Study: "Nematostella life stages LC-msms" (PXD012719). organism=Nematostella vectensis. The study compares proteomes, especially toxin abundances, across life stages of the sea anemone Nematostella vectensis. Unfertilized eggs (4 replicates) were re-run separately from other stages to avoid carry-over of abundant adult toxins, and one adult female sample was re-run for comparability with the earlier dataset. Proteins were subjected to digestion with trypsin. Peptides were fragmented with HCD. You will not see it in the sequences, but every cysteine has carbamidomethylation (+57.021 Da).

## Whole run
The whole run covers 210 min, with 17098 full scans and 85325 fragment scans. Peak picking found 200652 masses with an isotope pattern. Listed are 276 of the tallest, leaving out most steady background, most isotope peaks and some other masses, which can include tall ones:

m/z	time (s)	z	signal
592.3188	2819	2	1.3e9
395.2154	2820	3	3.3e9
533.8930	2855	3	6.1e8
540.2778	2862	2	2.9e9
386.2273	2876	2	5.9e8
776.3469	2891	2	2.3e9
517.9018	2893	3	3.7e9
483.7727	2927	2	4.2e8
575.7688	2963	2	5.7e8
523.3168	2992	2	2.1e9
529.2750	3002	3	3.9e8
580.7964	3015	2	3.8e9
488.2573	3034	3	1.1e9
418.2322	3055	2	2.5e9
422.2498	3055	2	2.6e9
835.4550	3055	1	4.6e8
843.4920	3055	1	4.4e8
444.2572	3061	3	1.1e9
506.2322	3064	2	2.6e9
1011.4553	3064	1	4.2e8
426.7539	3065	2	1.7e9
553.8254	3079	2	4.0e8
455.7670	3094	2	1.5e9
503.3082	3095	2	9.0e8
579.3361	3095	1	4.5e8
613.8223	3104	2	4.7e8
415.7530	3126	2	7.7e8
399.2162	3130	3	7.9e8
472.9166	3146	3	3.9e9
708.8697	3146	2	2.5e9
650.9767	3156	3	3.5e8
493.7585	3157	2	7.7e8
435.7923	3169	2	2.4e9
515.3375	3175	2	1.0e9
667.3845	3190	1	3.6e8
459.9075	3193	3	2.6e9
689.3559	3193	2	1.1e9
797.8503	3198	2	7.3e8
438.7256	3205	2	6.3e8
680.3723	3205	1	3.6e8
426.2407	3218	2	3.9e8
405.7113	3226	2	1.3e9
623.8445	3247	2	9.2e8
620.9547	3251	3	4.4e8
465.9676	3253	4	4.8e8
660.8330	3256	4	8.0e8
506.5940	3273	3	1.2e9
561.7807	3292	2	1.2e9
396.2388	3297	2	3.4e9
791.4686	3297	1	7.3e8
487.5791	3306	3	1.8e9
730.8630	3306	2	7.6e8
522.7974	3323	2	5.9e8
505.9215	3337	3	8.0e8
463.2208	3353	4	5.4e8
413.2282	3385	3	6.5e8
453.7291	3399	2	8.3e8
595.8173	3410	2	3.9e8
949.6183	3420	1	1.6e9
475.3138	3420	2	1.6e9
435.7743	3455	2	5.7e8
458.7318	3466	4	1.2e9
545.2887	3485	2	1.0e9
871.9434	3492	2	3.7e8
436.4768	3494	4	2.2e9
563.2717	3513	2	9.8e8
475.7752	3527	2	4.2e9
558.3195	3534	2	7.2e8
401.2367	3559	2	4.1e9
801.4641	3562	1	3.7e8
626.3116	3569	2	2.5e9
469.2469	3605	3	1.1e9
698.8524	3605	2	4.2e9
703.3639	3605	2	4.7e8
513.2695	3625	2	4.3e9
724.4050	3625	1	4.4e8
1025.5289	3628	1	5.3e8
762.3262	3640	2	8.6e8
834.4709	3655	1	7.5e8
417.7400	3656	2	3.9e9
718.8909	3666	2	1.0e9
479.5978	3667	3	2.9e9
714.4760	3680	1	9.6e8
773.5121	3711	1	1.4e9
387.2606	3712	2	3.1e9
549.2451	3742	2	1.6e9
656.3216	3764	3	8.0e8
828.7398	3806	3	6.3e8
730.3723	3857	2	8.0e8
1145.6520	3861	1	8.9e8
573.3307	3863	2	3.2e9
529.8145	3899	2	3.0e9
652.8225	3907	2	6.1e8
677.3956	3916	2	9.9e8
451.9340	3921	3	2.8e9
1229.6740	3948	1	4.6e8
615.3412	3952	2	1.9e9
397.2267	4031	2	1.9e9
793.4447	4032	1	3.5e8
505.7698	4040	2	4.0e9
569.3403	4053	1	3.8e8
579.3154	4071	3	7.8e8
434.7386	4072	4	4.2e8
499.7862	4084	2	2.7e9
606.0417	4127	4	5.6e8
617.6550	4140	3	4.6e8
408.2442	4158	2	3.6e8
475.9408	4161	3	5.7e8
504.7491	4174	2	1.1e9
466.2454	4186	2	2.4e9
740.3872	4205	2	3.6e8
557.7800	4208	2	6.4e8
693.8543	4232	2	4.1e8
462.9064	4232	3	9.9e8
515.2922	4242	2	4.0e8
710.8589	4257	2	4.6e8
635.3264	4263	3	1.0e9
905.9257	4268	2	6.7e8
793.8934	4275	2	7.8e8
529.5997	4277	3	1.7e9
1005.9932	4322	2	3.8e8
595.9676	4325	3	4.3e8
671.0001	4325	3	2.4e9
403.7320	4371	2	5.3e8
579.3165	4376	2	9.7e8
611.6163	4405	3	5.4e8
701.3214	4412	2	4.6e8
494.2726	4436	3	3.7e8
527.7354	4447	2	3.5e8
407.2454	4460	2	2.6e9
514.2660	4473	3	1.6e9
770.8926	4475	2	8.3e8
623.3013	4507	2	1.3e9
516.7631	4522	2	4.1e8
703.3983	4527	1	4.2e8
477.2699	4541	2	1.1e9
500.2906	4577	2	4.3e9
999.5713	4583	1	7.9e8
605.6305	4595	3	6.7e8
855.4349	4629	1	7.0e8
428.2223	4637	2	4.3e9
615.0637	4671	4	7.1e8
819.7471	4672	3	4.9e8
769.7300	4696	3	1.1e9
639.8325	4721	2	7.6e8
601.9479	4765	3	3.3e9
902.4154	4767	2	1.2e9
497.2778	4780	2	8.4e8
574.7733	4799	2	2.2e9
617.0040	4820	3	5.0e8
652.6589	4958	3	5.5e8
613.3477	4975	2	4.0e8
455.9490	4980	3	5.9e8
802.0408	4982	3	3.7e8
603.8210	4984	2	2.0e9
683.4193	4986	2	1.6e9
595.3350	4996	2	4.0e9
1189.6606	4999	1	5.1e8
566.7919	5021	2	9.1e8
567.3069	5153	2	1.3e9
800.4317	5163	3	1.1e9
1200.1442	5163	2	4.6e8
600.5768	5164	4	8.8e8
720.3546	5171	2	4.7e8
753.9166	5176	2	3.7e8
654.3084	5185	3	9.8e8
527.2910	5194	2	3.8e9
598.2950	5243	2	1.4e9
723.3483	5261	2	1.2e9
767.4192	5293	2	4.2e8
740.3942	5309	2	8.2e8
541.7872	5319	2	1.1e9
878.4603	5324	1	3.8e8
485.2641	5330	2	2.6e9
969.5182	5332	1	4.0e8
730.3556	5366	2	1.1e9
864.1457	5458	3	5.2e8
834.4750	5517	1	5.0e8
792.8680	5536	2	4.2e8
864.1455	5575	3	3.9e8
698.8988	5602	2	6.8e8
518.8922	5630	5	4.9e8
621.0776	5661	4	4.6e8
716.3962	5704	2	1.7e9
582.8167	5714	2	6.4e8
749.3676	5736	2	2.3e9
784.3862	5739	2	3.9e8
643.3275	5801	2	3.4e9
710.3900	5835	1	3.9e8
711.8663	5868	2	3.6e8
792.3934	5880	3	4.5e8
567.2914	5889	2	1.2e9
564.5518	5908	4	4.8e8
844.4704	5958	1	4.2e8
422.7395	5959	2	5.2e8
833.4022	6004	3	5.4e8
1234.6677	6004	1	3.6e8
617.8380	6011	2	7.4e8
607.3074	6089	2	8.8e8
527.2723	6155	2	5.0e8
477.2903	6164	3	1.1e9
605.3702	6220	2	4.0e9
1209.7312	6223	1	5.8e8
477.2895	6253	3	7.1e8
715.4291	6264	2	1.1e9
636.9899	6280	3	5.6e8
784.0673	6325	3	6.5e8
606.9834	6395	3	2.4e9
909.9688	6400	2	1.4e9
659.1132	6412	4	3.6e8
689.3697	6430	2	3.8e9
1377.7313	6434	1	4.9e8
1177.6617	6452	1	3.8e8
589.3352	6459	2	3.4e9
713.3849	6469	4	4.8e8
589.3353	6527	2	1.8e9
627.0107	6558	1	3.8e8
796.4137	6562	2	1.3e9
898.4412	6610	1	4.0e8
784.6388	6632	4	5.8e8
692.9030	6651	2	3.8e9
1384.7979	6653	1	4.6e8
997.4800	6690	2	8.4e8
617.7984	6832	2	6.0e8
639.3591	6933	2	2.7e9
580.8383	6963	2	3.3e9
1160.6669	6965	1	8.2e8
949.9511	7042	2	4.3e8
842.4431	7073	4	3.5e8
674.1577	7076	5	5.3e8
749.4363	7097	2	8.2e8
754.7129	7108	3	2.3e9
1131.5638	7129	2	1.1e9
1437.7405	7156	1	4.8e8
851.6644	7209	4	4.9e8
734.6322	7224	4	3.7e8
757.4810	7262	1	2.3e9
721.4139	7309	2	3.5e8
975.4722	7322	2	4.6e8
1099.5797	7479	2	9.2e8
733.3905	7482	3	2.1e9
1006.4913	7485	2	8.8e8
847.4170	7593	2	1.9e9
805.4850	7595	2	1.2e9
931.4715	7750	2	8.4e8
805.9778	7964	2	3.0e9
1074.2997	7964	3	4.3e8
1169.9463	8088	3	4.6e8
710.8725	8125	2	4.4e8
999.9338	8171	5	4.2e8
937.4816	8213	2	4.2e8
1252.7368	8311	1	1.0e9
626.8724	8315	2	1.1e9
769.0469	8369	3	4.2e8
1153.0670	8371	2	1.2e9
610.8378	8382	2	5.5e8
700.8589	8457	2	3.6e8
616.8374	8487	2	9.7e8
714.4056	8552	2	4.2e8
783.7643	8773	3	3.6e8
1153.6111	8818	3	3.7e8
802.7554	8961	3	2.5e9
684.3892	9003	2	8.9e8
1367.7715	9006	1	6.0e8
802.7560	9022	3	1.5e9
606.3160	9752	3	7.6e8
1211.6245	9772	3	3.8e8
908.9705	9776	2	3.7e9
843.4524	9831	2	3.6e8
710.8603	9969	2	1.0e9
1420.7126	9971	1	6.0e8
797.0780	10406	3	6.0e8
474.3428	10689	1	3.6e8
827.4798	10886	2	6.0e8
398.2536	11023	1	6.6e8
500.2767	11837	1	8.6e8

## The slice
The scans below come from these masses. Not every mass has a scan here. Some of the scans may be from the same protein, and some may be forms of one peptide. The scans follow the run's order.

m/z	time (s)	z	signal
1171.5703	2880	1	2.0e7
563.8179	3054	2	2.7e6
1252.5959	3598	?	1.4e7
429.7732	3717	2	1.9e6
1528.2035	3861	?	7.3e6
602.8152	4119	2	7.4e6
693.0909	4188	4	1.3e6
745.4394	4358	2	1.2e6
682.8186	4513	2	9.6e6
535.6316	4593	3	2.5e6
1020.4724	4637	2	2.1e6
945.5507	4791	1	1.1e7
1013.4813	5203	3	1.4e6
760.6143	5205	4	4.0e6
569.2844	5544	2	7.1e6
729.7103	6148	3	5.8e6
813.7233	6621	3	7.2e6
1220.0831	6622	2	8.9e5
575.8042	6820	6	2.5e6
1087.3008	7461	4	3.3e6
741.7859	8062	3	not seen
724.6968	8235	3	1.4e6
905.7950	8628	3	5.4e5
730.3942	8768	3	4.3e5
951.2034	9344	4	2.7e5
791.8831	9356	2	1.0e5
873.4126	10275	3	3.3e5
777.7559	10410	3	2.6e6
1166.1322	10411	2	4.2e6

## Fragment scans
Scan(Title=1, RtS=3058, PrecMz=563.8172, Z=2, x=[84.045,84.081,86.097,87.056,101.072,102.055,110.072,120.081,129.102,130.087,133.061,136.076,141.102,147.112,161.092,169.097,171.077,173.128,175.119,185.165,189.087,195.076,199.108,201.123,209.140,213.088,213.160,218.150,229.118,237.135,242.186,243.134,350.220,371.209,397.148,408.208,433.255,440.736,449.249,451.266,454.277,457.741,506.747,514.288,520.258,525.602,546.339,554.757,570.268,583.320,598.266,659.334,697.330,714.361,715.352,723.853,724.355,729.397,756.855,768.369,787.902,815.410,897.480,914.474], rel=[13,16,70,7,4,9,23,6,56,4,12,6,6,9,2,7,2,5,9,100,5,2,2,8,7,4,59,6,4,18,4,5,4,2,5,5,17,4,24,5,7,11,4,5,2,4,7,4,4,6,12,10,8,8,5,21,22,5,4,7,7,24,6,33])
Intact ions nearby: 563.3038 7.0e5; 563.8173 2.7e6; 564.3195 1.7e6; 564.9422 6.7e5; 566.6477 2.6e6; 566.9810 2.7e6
Best hit: VIVTMEHVAK
Estimated confidence: 0.99
Peak assignments:
a_2: 185.165
imm. L/I: 86.097
b_2: 213.160
y_1-H2O: 129.102
y_8: 914.474
y_7: 815.410
imm. H: 110.072
internal-HV: 237.135
imm. K-NH3: 84.081
imm. E-H2O: 84.045
y_8 2+: 457.741
y_1: 147.112
imm. E: 102.055
y_6-NH3: 697.330
y_2-NH3: 201.123
y_6: 714.361
internal-HV-CO: 209.140
y_4: 454.277
y_2: 218.150
y_5: 583.320
y_9 2+: 514.288
y_7 2+: 408.208
y_1-NH3: 130.087

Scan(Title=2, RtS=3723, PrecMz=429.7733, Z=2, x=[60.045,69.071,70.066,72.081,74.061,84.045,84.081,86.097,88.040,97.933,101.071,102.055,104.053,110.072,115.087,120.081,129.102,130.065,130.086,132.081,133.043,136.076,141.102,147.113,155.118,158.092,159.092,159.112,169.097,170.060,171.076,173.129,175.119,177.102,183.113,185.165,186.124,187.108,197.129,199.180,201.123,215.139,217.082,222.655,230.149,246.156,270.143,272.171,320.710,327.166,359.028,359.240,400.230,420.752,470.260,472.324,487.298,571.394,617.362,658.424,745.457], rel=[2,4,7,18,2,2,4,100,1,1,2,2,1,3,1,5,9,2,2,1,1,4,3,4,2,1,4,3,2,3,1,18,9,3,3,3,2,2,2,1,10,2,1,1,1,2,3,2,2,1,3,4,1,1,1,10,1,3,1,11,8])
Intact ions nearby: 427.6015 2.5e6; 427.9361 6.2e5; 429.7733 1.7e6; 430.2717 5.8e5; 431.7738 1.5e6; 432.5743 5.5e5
Best hit: ISSVLLAR
Estimated confidence: 0.99
Peak assignments:
imm. L/I: 86.097
imm. V: 72.081
a_2: 173.129
y_6: 658.424
y_4: 472.324
b_2: 201.123
y_1: 175.119
y_7: 745.457
y_3: 359.240
b_3-H2O: 270.143
b_2-H2O: 183.113
internal-SV-CO: 159.112
y_5: 571.394
internal-SV: 187.108
imm. S: 60.045
y_2: 246.156
internal-SV-H2O: 169.097
y_6-H2O 2+: 320.710
y_1-NH3: 158.092

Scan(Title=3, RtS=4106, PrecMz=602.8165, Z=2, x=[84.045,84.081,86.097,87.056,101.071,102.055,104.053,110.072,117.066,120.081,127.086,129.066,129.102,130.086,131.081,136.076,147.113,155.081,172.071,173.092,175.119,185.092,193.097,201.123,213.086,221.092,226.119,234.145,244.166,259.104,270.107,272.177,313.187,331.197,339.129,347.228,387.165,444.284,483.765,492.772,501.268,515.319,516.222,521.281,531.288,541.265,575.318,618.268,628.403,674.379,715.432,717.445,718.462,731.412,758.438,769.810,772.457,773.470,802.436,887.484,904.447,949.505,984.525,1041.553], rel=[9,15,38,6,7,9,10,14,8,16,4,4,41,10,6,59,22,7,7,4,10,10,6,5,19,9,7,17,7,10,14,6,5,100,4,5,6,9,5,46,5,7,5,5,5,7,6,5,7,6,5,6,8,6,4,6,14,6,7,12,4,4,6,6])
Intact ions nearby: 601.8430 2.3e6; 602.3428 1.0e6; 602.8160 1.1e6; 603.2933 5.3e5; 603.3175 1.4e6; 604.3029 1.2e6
Best hit: YGPDGSIAIPSK
Estimated confidence: 0.99
Peak assignments:
y_3: 331.197
imm. Y: 136.076
y_10 2+: 492.772
y_1-H2O: 129.102
imm. L/I: 86.097
y_1: 147.113
internal-PD: 213.086
y_2: 234.145
imm. K-NH3: 84.081
y_8: 772.457
internal-GPD: 270.107
y_9: 887.484
internal-PS: 185.092
y_1-NH3: 130.086
y_4: 444.284
b_2: 221.092
y_5: 515.319
y_6: 628.403
internal-GP: 155.081
internal-PDGSIA: 541.265
y_11: 1041.553
a_2: 193.097
y_3-H2O: 313.187
internal-SI: 201.123
y_11 2+: 521.281
y_7: 715.432
y_10-H2O 2+: 483.765
internal-GP-CO: 127.086

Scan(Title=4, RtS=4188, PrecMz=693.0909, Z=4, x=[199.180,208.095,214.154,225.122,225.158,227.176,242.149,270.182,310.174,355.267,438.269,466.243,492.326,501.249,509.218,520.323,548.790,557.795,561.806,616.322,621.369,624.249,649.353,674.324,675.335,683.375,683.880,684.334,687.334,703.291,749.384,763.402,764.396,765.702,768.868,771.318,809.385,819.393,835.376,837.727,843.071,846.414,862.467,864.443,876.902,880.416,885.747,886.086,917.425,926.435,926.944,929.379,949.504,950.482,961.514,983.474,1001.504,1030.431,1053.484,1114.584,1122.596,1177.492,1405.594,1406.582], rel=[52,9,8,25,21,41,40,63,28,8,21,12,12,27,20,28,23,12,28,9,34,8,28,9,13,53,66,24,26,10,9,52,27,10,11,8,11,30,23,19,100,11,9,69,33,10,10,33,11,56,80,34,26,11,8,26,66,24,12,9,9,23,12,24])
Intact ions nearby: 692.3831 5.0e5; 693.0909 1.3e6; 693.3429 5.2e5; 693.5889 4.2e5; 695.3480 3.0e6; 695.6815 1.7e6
Best hit: LQTMPRPKPGEKPMFTGTFDCAMK as its M+1 isotope
Estimated confidence: 0.90
Peak assignments:
y_22 3+: 843.071
b_2: 242.149
y_8: 929.379
y_23 3+ 13C: 886.086
b_2-NH3: 225.122
y_9: 1030.431
y_10: 1177.492
y_4: 509.218
y_12: 1405.594
y_21 3+: 809.385
y_20 3+: 765.702
y_12 2+: 703.291
y_23 3+: 885.747
y_6: 771.318
y_5: 624.249
a_2: 214.154

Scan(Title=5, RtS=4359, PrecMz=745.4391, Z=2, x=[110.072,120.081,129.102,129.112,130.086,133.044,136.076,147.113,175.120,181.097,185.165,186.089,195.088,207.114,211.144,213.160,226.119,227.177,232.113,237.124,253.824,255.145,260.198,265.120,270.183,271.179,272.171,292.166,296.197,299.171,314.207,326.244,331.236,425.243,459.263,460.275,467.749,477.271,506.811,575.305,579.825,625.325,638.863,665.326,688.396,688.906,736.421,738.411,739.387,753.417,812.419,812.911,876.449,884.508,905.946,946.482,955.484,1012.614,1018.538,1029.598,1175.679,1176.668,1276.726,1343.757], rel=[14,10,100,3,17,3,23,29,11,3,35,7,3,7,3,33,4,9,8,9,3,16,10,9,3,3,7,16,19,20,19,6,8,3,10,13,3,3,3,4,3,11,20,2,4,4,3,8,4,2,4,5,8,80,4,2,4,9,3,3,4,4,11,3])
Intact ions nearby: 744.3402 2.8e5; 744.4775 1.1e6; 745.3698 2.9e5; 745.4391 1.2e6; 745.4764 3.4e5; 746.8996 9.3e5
Best hit: IVTYKPLVDEAIK as its M+1 isotope
Estimated confidence: 0.99
Peak assignments:
y_1-H2O: 129.102
y_8: 884.508
a_2: 185.165
b_2: 213.160
y_1: 147.113
imm. Y: 136.076
y_11 2+: 638.863
b_3: 314.207
b_3-H2O: 296.197
y_1-NH3: 130.086
internal-YK: 292.166
y_4: 460.275
y_11: 1276.726
internal-PLVDEA: 625.325
b_4-H2O: 459.263
y_2: 260.198
y_9: 1012.614
internal-TY: 265.120
internal-TY-CO: 237.124
y_3: 331.236
y_10: 1175.679
y_5: 575.305
y_12 2+: 688.396
internal-PLVD: 425.243
b_4: 477.271
b_9: 1029.598
b_10 2+: 579.825
internal-PL: 211.144
parent-NH3 2+: 736.421
y_9 2+: 506.811

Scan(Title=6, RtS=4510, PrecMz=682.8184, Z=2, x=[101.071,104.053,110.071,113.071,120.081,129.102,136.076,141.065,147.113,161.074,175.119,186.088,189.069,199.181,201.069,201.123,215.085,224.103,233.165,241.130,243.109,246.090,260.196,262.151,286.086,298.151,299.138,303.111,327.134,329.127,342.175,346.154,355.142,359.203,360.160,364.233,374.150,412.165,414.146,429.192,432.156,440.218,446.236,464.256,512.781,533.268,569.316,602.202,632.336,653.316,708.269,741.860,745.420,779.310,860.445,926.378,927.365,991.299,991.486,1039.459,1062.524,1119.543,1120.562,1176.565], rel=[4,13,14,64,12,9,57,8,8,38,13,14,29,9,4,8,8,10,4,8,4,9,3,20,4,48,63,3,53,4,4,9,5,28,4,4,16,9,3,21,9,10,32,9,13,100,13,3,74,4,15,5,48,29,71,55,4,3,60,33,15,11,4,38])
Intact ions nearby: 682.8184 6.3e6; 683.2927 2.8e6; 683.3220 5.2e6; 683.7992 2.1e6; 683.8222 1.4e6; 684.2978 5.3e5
Best hit: GMGGAMDLVSSPSR
Estimated confidence: 0.99
Peak assignments:
y_5: 533.268
y_6: 632.336
y_8: 860.445
y_9: 991.486
y_7: 745.420
y_12: 1176.565
a_2: 161.074
y_4: 446.236
b_2: 189.069
y_3: 359.203
y_2: 262.151
b_5: 374.150
y_10: 1062.524
internal-GGA: 186.088
y_1: 175.119
imm. M: 104.053
y_11: 1119.543
b_3: 246.090
a_5: 346.154
y_3-NH3: 342.175
internal-MDL: 360.160
b_7-H2O: 602.202
b_4: 303.111
Further peaks fit a co-eluting peptide: YYIFANCGDSR [z=2] - b_2 327.134, b_3 440.218, y_6 708.269, y_7 779.310, y_8 926.378, y_9 1039.459

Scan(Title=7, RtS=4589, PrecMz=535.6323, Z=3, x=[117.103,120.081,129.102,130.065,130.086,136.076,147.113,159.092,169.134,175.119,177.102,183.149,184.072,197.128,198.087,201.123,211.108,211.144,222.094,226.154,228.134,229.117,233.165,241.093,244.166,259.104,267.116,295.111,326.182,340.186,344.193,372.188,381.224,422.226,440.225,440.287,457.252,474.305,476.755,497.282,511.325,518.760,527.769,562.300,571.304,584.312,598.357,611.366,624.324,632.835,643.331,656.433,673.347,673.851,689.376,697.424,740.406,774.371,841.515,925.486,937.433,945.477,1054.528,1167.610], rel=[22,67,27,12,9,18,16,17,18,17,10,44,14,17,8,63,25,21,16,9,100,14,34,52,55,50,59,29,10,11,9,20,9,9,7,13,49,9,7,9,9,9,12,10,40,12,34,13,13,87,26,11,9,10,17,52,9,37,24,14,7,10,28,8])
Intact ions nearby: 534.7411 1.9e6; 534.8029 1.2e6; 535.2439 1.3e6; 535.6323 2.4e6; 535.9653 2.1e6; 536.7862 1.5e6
Best hit: VQIPIENAEHSLVR
Estimated confidence: 0.99
Peak assignments:
b_2: 228.134
y_11 2+: 632.835
y_9: 1054.528
b_2-NH3: 211.108
y_12 2+: 689.376
y_1: 175.119
y_8: 925.486
y_5: 611.366
y_11-NH3 2+: 624.324
y_9 2+: 527.769
y_10 2+: 584.312
internal-PIE: 340.186
y_9-H2O 2+: 518.760
y_11 3+: 422.226
y_6: 740.406
y_4: 474.305
y_10: 1167.610

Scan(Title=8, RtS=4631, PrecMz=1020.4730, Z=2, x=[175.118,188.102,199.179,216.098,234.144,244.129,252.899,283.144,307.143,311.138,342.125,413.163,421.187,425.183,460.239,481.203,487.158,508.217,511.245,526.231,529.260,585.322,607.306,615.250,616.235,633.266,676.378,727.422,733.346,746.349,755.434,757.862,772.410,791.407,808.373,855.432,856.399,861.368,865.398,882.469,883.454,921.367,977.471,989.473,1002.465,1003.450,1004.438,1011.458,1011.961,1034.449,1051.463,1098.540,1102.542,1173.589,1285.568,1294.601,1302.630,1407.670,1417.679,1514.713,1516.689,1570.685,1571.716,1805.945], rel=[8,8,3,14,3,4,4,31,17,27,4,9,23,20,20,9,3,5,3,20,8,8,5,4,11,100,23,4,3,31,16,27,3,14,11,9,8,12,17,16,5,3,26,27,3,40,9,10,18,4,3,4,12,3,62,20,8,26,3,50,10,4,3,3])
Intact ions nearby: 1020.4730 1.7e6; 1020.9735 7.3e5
Best hit: FYNTPDEAIKDIPDNCK
Estimated confidence: 0.99
Peak assignments:
y_5: 633.266
y_13: 1514.713
a_2: 283.144
y_6: 746.349
y_13 2+: 757.862
y_8: 989.473
b_2: 311.138
b_12: 1407.670
y_3: 421.187
b_11: 1294.601
b_3: 425.183
b_4: 526.231
parent-NH3 2+: 1011.961
y_2: 307.143
y_15 2+: 865.398
internal-NT: 216.098
y_7: 861.368
y_9: 1102.542
y_5-NH3: 616.235
y_14 2+: 808.373
parent-H2O 2+: 1011.458
internal-PDEA: 413.163
y_15-H2O 2+: 856.399
internal-NT-CO: 188.102
y_11: 1302.630
b_4-H2O: 508.217
internal-KD: 244.129
y_5-H2O: 615.250
b_9-NH3: 1034.449
b_8-NH3: 921.367
y_10: 1173.589
y_12: 1417.679
b_9: 1051.463
internal-PDNC: 487.158

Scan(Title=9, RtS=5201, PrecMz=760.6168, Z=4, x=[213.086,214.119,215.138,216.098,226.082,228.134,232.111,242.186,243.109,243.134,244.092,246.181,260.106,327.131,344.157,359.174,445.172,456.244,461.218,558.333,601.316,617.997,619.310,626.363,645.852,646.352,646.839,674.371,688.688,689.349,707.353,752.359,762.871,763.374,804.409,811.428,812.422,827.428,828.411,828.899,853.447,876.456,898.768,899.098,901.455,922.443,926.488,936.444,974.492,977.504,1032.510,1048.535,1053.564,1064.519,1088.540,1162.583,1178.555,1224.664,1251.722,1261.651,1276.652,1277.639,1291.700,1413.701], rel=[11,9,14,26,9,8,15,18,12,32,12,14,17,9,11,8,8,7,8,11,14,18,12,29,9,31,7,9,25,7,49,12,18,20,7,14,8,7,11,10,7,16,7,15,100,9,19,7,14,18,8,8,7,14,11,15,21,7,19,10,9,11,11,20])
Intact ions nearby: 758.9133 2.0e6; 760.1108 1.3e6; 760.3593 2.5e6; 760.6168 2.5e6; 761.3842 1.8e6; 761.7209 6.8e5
Best hit: TNQYYLHQFSVDQPDLNYHEEAVVK as its M+2 isotope
Estimated confidence: 0.90
Peak assignments:
y_12 2+: 707.353
b_2: 216.098
y_12: 1413.701
y_13-NH3 2+ 13C: 763.374
y_13-NH3 2+: 762.871
y_22 3+ 13C: 899.098
y_2: 246.181
y_10 2+: 601.316
y_7: 811.428
y_8: 974.492
y_19 3+: 752.359
y_9: 1088.540
b_3: 344.157
y_14 2+: 828.899
b_3-NH3: 327.131
y_6: 674.371
y_22 3+: 898.768

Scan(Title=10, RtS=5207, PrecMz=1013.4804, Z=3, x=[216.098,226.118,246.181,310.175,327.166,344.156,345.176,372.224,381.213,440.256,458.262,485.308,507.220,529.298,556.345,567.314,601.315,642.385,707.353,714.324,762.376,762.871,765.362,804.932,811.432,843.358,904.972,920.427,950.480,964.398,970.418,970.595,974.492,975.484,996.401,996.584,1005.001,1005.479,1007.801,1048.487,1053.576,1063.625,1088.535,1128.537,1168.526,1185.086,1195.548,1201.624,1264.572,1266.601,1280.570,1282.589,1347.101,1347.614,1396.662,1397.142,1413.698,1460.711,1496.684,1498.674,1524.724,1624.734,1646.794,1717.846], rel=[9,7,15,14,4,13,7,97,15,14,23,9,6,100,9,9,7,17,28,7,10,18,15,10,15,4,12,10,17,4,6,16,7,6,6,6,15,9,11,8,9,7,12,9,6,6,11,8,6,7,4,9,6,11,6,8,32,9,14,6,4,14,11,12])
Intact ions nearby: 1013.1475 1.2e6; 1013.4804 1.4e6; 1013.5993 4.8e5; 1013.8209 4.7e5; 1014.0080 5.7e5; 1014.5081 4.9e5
Best hit: TNQYYLHQFSVDQ[+0.9840]PDLNYHEEAVVK
Estimated confidence: 0.65
Not ruled out: TNQYYLHQFSVDQPDLNYHEEAVVK as its M+1 isotope 0.20
Deamidation and a 13C precursor both add about 1 Da.
Peak assignments (top candidate):
y_12: 1413.698
y_12 2+: 707.353
y_13-H2O 2+: 762.871
y_2: 246.181
b_6-H2O: 765.362
y_7: 811.432
b_12: 1496.684
b_3: 344.156
y_9: 1088.535
b_9: 1195.548
parent-NH3 3+: 1007.801
b_7: 920.427
b_2: 216.098
y_19 2+: 1128.537
b_10: 1282.589
b_8: 1048.487
y_10: 1201.624
b_23 2+: 1397.142
y_8: 974.492
y_10 2+: 601.315
y_21 2+: 1266.601
b_4: 507.220
b_10-H2O: 1264.572
y_20 2+: 1185.086
y_12-NH3: 1396.662
y_13-H2O: 1524.724

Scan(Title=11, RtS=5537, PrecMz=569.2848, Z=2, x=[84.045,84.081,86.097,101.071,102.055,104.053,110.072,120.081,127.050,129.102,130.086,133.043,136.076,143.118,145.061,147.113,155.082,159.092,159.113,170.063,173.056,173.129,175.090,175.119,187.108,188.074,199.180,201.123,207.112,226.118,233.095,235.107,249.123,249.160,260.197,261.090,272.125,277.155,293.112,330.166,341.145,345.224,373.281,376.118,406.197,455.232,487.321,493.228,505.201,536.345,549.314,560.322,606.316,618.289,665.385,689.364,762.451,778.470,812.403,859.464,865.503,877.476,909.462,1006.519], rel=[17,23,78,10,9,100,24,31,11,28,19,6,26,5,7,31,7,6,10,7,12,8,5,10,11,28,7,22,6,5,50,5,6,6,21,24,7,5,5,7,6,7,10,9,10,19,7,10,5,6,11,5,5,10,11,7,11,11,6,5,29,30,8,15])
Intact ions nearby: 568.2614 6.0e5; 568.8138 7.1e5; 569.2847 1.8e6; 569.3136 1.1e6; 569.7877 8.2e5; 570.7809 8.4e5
Best hit: MEDFQNLLK
Estimated confidence: 0.99
Peak assignments:
imm. M: 104.053
imm. L/I: 86.097
a_2: 233.095
y_1: 147.113
imm. F: 120.081
y_7: 877.476
y_1-H2O: 129.102
b_2: 261.090
imm. K-NH3: 84.081
y_2: 260.197
y_1-NH3: 130.086
imm. E-H2O: 84.045
y_8: 1006.519
y_6: 762.451
imm. Q: 101.071
y_3: 373.281
b_3: 376.118
imm. E: 102.055
y_4: 487.321
y_7-H2O: 859.464
internal-DFQN: 505.201

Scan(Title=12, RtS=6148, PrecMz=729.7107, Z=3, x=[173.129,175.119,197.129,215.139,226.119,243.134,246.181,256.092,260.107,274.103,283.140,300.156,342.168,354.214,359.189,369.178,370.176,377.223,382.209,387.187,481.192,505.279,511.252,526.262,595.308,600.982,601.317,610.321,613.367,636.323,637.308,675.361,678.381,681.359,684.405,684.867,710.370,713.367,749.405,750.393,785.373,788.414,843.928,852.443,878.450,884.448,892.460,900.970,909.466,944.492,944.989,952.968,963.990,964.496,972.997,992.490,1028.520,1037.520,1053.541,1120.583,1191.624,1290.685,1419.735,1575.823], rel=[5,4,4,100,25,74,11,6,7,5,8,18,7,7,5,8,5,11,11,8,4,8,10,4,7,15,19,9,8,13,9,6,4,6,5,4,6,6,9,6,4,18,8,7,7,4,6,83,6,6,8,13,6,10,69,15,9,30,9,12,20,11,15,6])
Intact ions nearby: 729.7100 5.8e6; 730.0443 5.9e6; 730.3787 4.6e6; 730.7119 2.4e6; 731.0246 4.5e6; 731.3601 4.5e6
Best hit: unassigned

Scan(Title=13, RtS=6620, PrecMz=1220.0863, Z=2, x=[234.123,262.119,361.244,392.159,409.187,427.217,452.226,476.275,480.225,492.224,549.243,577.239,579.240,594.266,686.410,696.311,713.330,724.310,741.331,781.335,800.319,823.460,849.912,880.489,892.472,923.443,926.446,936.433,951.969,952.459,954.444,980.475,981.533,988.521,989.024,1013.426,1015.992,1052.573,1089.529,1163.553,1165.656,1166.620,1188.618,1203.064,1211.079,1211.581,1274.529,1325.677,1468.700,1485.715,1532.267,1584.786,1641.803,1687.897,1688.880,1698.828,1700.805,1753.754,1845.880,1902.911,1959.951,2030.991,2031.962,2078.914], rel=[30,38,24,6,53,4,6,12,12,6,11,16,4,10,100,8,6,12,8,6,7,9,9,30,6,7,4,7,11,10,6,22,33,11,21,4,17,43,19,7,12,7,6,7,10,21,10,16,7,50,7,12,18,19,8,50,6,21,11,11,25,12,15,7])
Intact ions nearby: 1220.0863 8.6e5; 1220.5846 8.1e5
Best hit: NFFAGGFGGVCCIATGHPLDTIK
Estimated confidence: 0.99
Peak assignments:
y_6: 686.410
b_3: 409.187
y_16: 1698.828
y_13: 1485.715
y_10: 1052.573
b_2: 262.119
y_9: 981.533
y_8: 880.489
a_2: 234.123
y_19: 1959.951
y_3: 361.244
y_19 2+: 980.475
parent-NH3 2+: 1211.581
b_17: 1753.754
y_21 2+: 1089.529
y_15: 1641.803
y_20 2+: 1015.992
y_12: 1325.677
b_6-NH3: 577.239
y_11: 1165.656
b_7-NH3: 724.310
y_14: 1584.786
b_4: 480.225
y_4: 476.275
y_20: 2030.991
y_18: 1902.911
y_17: 1845.880
y_18 2+: 951.969
b_6: 594.266
parent-H2O 2+: 1211.079
y_7: 823.460
y_16 2+: 849.912
b_7: 741.331
b_20: 2078.914
y_17 2+: 923.443
y_13-NH3: 1468.700
b_10-H2O: 936.433
a_4: 452.226
b_10: 954.444
b_8-NH3: 781.335
b_3-NH3: 392.159
a_10: 926.446
internal-PLDT: 427.217

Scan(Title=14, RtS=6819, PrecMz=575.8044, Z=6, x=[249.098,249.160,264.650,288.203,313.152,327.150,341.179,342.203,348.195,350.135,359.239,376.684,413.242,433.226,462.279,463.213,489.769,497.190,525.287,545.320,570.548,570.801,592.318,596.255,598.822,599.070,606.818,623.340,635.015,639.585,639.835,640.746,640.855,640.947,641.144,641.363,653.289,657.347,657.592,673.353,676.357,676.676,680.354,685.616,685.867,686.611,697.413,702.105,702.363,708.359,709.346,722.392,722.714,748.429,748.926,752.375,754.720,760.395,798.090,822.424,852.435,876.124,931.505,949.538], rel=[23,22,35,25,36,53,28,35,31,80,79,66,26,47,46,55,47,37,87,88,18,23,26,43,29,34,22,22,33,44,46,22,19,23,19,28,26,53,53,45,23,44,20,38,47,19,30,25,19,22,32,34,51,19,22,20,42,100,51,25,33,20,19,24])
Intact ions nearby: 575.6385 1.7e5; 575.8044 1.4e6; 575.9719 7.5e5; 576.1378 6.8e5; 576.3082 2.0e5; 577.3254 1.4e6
Best hit: none found

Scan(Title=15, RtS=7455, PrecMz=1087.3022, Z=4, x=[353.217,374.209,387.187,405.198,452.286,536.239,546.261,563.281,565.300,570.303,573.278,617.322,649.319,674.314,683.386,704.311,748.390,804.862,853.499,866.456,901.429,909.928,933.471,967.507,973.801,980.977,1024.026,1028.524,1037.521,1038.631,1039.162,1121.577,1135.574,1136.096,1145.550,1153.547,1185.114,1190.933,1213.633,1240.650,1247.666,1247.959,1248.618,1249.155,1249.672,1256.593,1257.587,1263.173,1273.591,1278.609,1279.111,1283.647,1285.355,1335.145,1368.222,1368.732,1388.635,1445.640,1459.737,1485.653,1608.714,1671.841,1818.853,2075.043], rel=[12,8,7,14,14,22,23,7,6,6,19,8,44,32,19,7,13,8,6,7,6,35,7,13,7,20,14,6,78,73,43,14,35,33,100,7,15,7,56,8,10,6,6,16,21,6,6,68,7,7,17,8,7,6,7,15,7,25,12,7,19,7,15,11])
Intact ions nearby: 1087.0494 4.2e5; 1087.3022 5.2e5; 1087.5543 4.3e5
Best hit: VFVSHLGLNSLYESGYHGIPVVGVPIYGDQPDNAVLMEEK as its M+3 isotope
Estimated confidence: 0.99
Peak assignments:
y_10: 1145.550
b_19 2+: 1037.521
b_24 2+: 1263.173
b_23 2+: 1213.633
y_5: 649.319
y_16 2+: 909.928
b_21 2+: 1135.574
internal-PIYGDQ: 674.314
y_13: 1445.640
y_4: 536.239
b_18 2+: 980.977
y_14: 1608.714
b_6: 683.386
y_10 2+: 573.278
b_22 2+: 1185.114
y_16: 1818.853
b_26 2+ 13C: 1368.732
y_3: 405.198
internal-PVVGV: 452.286
y_6: 748.390
b_13: 1459.737
internal-PVVG: 353.217
y_14 2+: 804.862
internal-PIY: 374.209
y_12: 1388.635
y_8: 933.471
y_3-H2O: 387.187
b_26 2+: 1368.222
y_11: 1273.591
y_11-NH3 13C: 1257.587
y_16-NH3 2+: 901.429
y_11-NH3: 1256.593
b_5: 570.303
b_8: 853.499
b_19-H2O 2+: 1028.524

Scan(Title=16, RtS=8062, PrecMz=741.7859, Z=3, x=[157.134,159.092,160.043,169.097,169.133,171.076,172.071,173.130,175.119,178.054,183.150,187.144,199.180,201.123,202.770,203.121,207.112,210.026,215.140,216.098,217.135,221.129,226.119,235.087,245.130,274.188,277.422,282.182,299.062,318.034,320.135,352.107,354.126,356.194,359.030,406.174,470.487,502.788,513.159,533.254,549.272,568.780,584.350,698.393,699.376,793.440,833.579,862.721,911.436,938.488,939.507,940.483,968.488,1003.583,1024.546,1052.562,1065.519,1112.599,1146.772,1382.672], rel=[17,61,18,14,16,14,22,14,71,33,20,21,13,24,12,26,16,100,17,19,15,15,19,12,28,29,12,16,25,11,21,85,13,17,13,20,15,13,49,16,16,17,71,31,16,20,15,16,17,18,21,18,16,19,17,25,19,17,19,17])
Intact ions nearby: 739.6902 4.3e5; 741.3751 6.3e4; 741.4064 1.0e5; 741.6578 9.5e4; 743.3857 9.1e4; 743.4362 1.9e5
Best hit: not identified

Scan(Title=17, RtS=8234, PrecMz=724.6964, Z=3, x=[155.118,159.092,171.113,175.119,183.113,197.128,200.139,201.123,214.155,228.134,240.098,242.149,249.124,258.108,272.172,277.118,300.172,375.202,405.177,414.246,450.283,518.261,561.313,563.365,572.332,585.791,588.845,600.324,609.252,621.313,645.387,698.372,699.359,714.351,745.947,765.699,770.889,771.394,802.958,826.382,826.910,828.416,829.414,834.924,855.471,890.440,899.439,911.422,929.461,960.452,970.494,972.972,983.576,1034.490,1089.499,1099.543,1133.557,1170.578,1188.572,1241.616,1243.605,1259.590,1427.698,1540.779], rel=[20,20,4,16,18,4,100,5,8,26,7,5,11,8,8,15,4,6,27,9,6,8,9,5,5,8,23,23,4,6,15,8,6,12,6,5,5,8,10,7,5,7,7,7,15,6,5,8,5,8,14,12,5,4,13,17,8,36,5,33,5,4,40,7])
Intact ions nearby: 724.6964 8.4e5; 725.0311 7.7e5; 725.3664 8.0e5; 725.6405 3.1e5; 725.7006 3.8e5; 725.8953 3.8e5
Best hit: NIFEQIWAAEDYEIFKR
Estimated confidence: 0.99
Peak assignments:
a_2: 200.139
y_11: 1427.698
y_9: 1170.578
y_10: 1241.616
internal-FEQ: 405.177
b_2: 228.134
imm. W: 159.092
y_8: 1099.543
y_1: 175.119
internal-FE: 277.118
y_6: 855.471
y_7: 970.494
y_11 2+: 714.351
y_15 2+: 972.972
internal-FE-CO: 249.124
internal-QI-CO: 214.155
y_9 2+: 585.791
internal-IFEQ: 518.261
y_12 2+ 13C: 771.394
internal-EQ: 258.108
y_13 2+: 834.924
y_12: 1540.779
internal-EQ-H2O: 240.098
b_3: 375.202
y_10 2+: 621.313
y_3: 450.283
y_14-H2O 2+: 890.440
internal-QI: 242.149
y_14 2+: 899.439
y_12 2+: 770.889
y_4: 563.365
internal-IW: 300.172

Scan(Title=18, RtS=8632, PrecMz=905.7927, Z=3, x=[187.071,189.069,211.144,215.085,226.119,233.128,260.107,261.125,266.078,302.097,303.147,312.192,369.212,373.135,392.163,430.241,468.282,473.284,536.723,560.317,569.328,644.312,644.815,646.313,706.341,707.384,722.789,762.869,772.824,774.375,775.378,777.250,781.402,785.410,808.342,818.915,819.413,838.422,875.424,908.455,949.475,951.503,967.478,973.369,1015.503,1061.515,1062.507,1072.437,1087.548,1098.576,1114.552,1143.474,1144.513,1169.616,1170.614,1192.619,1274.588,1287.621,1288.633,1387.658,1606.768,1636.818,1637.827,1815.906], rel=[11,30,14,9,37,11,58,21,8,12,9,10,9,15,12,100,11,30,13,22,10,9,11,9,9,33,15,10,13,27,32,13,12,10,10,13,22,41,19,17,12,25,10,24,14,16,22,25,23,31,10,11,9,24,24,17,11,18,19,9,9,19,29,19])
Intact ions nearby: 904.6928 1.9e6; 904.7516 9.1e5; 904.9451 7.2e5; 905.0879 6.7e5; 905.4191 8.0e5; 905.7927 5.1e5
Best hit: GMAAPITGVTPIFAICFWGFNMGKK as its M+1 isotope
Estimated confidence: 0.90
Peak assignments:
b_3: 260.107
b_2: 189.069
y_19 2+: 1087.548
y_15: 1815.906
y_15 2+: 908.455
y_21 2+: 1192.619
y_7: 781.402
y_10: 1274.588
y_9: 1114.552
y_8: 967.478
y_11: 1387.658

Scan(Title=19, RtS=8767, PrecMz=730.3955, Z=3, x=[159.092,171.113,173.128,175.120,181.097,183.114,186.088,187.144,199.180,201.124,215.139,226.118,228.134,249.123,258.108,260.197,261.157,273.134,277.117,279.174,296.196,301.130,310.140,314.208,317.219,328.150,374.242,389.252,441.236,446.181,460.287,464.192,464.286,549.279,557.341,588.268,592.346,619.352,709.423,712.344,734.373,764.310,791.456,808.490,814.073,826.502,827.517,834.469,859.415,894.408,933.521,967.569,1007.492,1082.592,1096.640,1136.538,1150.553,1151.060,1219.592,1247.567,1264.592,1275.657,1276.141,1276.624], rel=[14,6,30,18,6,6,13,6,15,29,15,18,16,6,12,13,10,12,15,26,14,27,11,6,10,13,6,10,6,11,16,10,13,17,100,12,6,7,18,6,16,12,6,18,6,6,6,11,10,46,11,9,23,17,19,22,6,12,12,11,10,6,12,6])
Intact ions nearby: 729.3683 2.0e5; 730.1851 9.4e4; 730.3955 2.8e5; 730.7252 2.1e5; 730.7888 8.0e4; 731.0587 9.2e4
Best hit: VTLAQLTVVQELCDMDLLK
Estimated confidence: 0.75
Not ruled out: none of these 0.25
Peak assignments:
y_7: 894.408
a_2: 173.128
b_2: 201.124
y_8: 1007.492
y_9: 1136.538
b_8-H2O: 808.490
b_7-H2O: 709.423
y_6: 734.373
b_3-H2O: 296.196
y_2: 260.197
y_10-NH3: 1247.567
y_10: 1264.592
y_5: 619.352
y_3 2+: 187.144
b_8: 826.502
b_3: 314.208
b_2-H2O: 183.114

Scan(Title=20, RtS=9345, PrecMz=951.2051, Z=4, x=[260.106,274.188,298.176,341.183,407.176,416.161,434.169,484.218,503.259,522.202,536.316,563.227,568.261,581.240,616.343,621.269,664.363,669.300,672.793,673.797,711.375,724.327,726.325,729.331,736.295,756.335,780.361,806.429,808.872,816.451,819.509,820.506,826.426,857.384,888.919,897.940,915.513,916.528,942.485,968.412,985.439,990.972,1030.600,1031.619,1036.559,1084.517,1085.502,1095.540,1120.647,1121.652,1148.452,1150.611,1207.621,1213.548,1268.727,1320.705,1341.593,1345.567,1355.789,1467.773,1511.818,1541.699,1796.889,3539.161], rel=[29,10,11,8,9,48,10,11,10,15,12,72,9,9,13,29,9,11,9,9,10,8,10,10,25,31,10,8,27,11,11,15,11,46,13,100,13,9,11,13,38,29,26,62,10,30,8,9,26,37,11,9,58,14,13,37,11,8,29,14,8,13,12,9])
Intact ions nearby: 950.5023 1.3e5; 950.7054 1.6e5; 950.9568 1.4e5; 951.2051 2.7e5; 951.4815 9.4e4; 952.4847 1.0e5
Best hit: CVFDVDPEEGLTLTELWPGVSIQEVQTSTGCGFK as its M+3 isotope
Estimated confidence: 0.99
Peak assignments:
y_17 2+: 897.940
y_8: 857.384
y_9: 985.439
y_7: 756.335
y_10: 1084.517
y_18 2+: 990.972
b_2: 260.106
b_5: 621.269
b_6: 736.295
b_4: 522.202
y_11: 1213.548
y_9-NH3: 968.412
y_14: 1541.699
y_17-H2O 2+: 888.919
b_10: 1148.452
y_12: 1341.593
y_6: 669.300
y_9-H2O 2+: 484.218
b_3: 407.176
y_5: 568.261
internal-PGVS: 341.183

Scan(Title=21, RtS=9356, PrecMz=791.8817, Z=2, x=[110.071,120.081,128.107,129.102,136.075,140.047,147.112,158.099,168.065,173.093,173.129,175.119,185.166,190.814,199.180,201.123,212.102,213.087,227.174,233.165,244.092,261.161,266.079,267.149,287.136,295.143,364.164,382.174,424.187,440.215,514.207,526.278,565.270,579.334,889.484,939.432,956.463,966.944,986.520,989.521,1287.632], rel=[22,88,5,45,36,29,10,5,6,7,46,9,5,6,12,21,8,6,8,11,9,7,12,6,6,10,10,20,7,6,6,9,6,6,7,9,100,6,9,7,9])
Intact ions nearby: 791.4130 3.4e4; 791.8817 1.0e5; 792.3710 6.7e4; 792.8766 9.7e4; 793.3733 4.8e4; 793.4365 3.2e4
Best hit: FFSMIPFADFFGR as its M+1 isotope
Estimated confidence: 0.75
Not ruled out: none of these 0.25
Peak assignments:
y_8: 956.463
imm. F: 120.081
b_3: 382.174
b_2: 295.143
b_3-H2O: 364.164
y_1: 175.119
y_4: 526.278
y_8-NH3: 939.432
y_11: 1287.632
a_2: 267.149

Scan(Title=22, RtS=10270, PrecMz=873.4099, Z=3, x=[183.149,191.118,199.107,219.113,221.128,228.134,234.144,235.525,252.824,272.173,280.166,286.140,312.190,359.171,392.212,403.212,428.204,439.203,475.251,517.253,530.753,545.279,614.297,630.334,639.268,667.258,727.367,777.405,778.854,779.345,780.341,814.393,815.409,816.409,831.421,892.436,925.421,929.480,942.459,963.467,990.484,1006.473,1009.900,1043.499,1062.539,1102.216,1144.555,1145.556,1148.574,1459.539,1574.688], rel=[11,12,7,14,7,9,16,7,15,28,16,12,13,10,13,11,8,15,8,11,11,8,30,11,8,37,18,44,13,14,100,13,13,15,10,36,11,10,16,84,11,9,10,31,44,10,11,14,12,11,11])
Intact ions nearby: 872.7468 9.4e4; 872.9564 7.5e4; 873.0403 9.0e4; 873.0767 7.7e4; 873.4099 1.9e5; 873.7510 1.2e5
Best hit: [+43.0058]-QHDGWLPISAMNYVADFLNMPR
Estimated confidence: 0.85
Not ruled out: none of these 0.15
Peak assignments:
b_6: 780.341
y_8: 963.467
y_6: 777.405
y_9: 1062.539
b_5: 667.258
y_7: 892.436
internal-PISAMN: 614.297
y_2: 272.173
b_7 2+: 439.203
b_13 2+: 778.854
internal-VAD: 286.140
y_4: 517.253
y_3: 403.212
b_9-NH3 2+: 530.753
b_8: 990.484
y_5: 630.334
internal-LN: 228.134
a_5: 639.268

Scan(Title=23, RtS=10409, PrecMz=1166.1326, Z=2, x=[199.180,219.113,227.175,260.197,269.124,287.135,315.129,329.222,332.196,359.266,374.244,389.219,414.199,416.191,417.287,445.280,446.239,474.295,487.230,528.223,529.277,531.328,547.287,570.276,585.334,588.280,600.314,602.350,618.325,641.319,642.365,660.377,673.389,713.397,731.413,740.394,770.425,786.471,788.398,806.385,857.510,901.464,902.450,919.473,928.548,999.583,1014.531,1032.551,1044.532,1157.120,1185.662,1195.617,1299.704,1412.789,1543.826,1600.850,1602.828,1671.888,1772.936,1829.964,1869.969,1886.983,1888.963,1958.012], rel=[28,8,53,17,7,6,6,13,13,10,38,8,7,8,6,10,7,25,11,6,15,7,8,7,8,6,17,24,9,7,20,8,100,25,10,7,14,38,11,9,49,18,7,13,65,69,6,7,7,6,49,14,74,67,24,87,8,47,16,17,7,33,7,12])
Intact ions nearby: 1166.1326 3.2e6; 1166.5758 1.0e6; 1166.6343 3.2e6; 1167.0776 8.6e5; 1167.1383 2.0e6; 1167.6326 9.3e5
Best hit: ILFAGGTAGMLNWAAAIAQDVLK
Estimated confidence: 0.99
Peak assignments:
y_6: 673.389
y_15: 1600.850
y_12: 1299.704
y_10: 999.583
y_13: 1412.789
y_9: 928.548
b_2: 227.175
y_11: 1185.662
y_8: 857.510
y_16: 1671.888
y_7: 786.471
b_3: 374.244
y_19: 1886.983
a_2: 199.180
y_4: 474.295
b_8-H2O: 713.397
y_5: 602.350
y_14: 1543.826
b_7-H2O: 642.365
b_10-H2O: 901.464
y_18: 1829.964
y_2: 260.197
y_17: 1772.936
b_9-H2O: 770.425
internal-LFA: 332.196
b_10: 919.473
y_20: 1958.012
y_3: 359.266
b_4: 445.280
b_8: 731.413
internal-LFAG: 389.219
b_7: 660.377
internal-FA: 219.113
internal-AQDV: 414.199
y_21-NH3 2+: 1044.532
b_11: 1032.551
parent-H2O 2+: 1157.120
internal-AQD: 315.129
a_4: 417.287
internal-AGGT: 287.135

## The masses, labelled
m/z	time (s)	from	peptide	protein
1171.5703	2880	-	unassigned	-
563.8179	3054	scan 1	VIVTMEHVAK	Succinyl-CoA:3-ketoacid-coenzyme A transferase (A7RNT1)
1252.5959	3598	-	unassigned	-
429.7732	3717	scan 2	ISSVLLAR	Uncharacterized protein (A7SWX9)
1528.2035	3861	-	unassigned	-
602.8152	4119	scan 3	YGPDGSIAIPSK	Succinyl-CoA:3-ketoacid-coenzyme A transferase (A7RNT1)
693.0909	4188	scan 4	LQTMPRPKPGEKPMFTGTFDCAMK as its M+1 isotope	Mitochondrial carnitine/acylcarnitine carrier protein (A7S3K4)
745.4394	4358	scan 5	IVTYKPLVDEAIK as its M+1 isotope	Acyl-CoA synthetase short-chain family member 3, mitochondrial (A7RH51)
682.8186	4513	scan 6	GMGGAMDLVSSPSR	Succinyl-CoA:3-ketoacid-coenzyme A transferase (A7RNT1)
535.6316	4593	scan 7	VQIPIENAEHSLVR	Uncharacterized protein (A7SWX9)
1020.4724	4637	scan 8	FYNTPDEAIKDIPDNCK	Succinyl-CoA:3-ketoacid-coenzyme A transferase (A7RNT1)
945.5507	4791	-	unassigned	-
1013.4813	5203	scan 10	TNQYYLHQFSVDQ[+0.9840]PDLNYHEEAVVK (uncertain)	Glycosyl hydrolase family 13 catalytic domain-containing protein (A7SL23)
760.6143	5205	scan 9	TNQYYLHQFSVDQPDLNYHEEAVVK as its M+2 isotope	Glycosyl hydrolase family 13 catalytic domain-containing protein (A7SL23)
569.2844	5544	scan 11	MEDFQNLLK	Glycosyl hydrolase family 13 catalytic domain-containing protein (A7SL23)
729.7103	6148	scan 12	unassigned	-
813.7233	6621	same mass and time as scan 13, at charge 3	NFFAGGFGGVCCIATGHPLDTIK	Mitochondrial carnitine/acylcarnitine carrier protein (A7S3K4)
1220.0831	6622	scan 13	NFFAGGFGGVCCIATGHPLDTIK	Mitochondrial carnitine/acylcarnitine carrier protein (A7S3K4)
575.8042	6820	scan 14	unassigned	-
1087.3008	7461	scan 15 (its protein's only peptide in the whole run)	VFVSHLGLNSLYESGYHGIPVVGVPIYGDQPDNAVLMEEK as its M+3 isotope	Glucuronosyltransferase (A7SAP9) (rests on one peptide)
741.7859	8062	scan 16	unassigned	-
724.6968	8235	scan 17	NIFEQIWAAEDYEIFKR	Cilia- and flagella-associated protein 36 (A7SHQ3)
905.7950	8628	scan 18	GMAAPITGVTPIFAICFWGFNMGKK as its M+1 isotope	Mitochondrial carnitine/acylcarnitine carrier protein (A7S3K4)
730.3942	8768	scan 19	VTLAQLTVVQELCDMDLLK (uncertain)	-
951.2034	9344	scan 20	CVFDVDPEEGLTLTELWPGVSIQEVQTSTGCGFK as its M+3 isotope	Succinyl-CoA:3-ketoacid-coenzyme A transferase (A7RNT1)
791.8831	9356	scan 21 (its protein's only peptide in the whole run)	FFSMIPFADFFGR as its M+1 isotope (uncertain)	Cytochrome P450 (A7T162), if the peptide is right (rests on one peptide)
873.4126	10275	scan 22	[+43.0058]-QHDGWLPISAMNYVADFLNMPR	NADH dehydrogenase [ubiquinone] flavoprotein 2, mitochondrial (A7RRK0)
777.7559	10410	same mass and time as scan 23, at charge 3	ILFAGGTAGMLNWAAAIAQDVLK	Mitochondrial carnitine/acylcarnitine carrier protein (A7S3K4)
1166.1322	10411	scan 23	ILFAGGTAGMLNWAAAIAQDVLK	Mitochondrial carnitine/acylcarnitine carrier protein (A7S3K4)

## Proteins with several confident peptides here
- Scans 1, 3, 6, 8 and 20: 5 peptides of Succinyl-CoA:3-ketoacid-coenzyme A transferase (NEMVEDRAFT_v1g180278, A7RNT1). These scans cover residues 42-58, 174-185, 422-445 and 473-506 of its 523 residues.
- Scans 2 and 7: 2 peptides of Uncharacterized protein (NEMVEDRAFT_v1g16611, A7SWX9). These scans cover residues 6-13 and 19-32 of its 170 residues.
- Scans 4, 13, 18 and 23: 4 peptides of Mitochondrial carnitine/acylcarnitine carrier protein (NEMVEDRAFT_v1g242628, A7S3K4). These scans cover residues 29-51, 54-77, 90-114 and 229-251 of its 318 residues.
- Scans 9, 10 and 11: 2 peptides of Glycosyl hydrolase family 13 catalytic domain-containing protein (NEMVEDRAFT_v1g122234, A7SL23). These scans cover residues 41-49 and 113-137 of its 195 residues.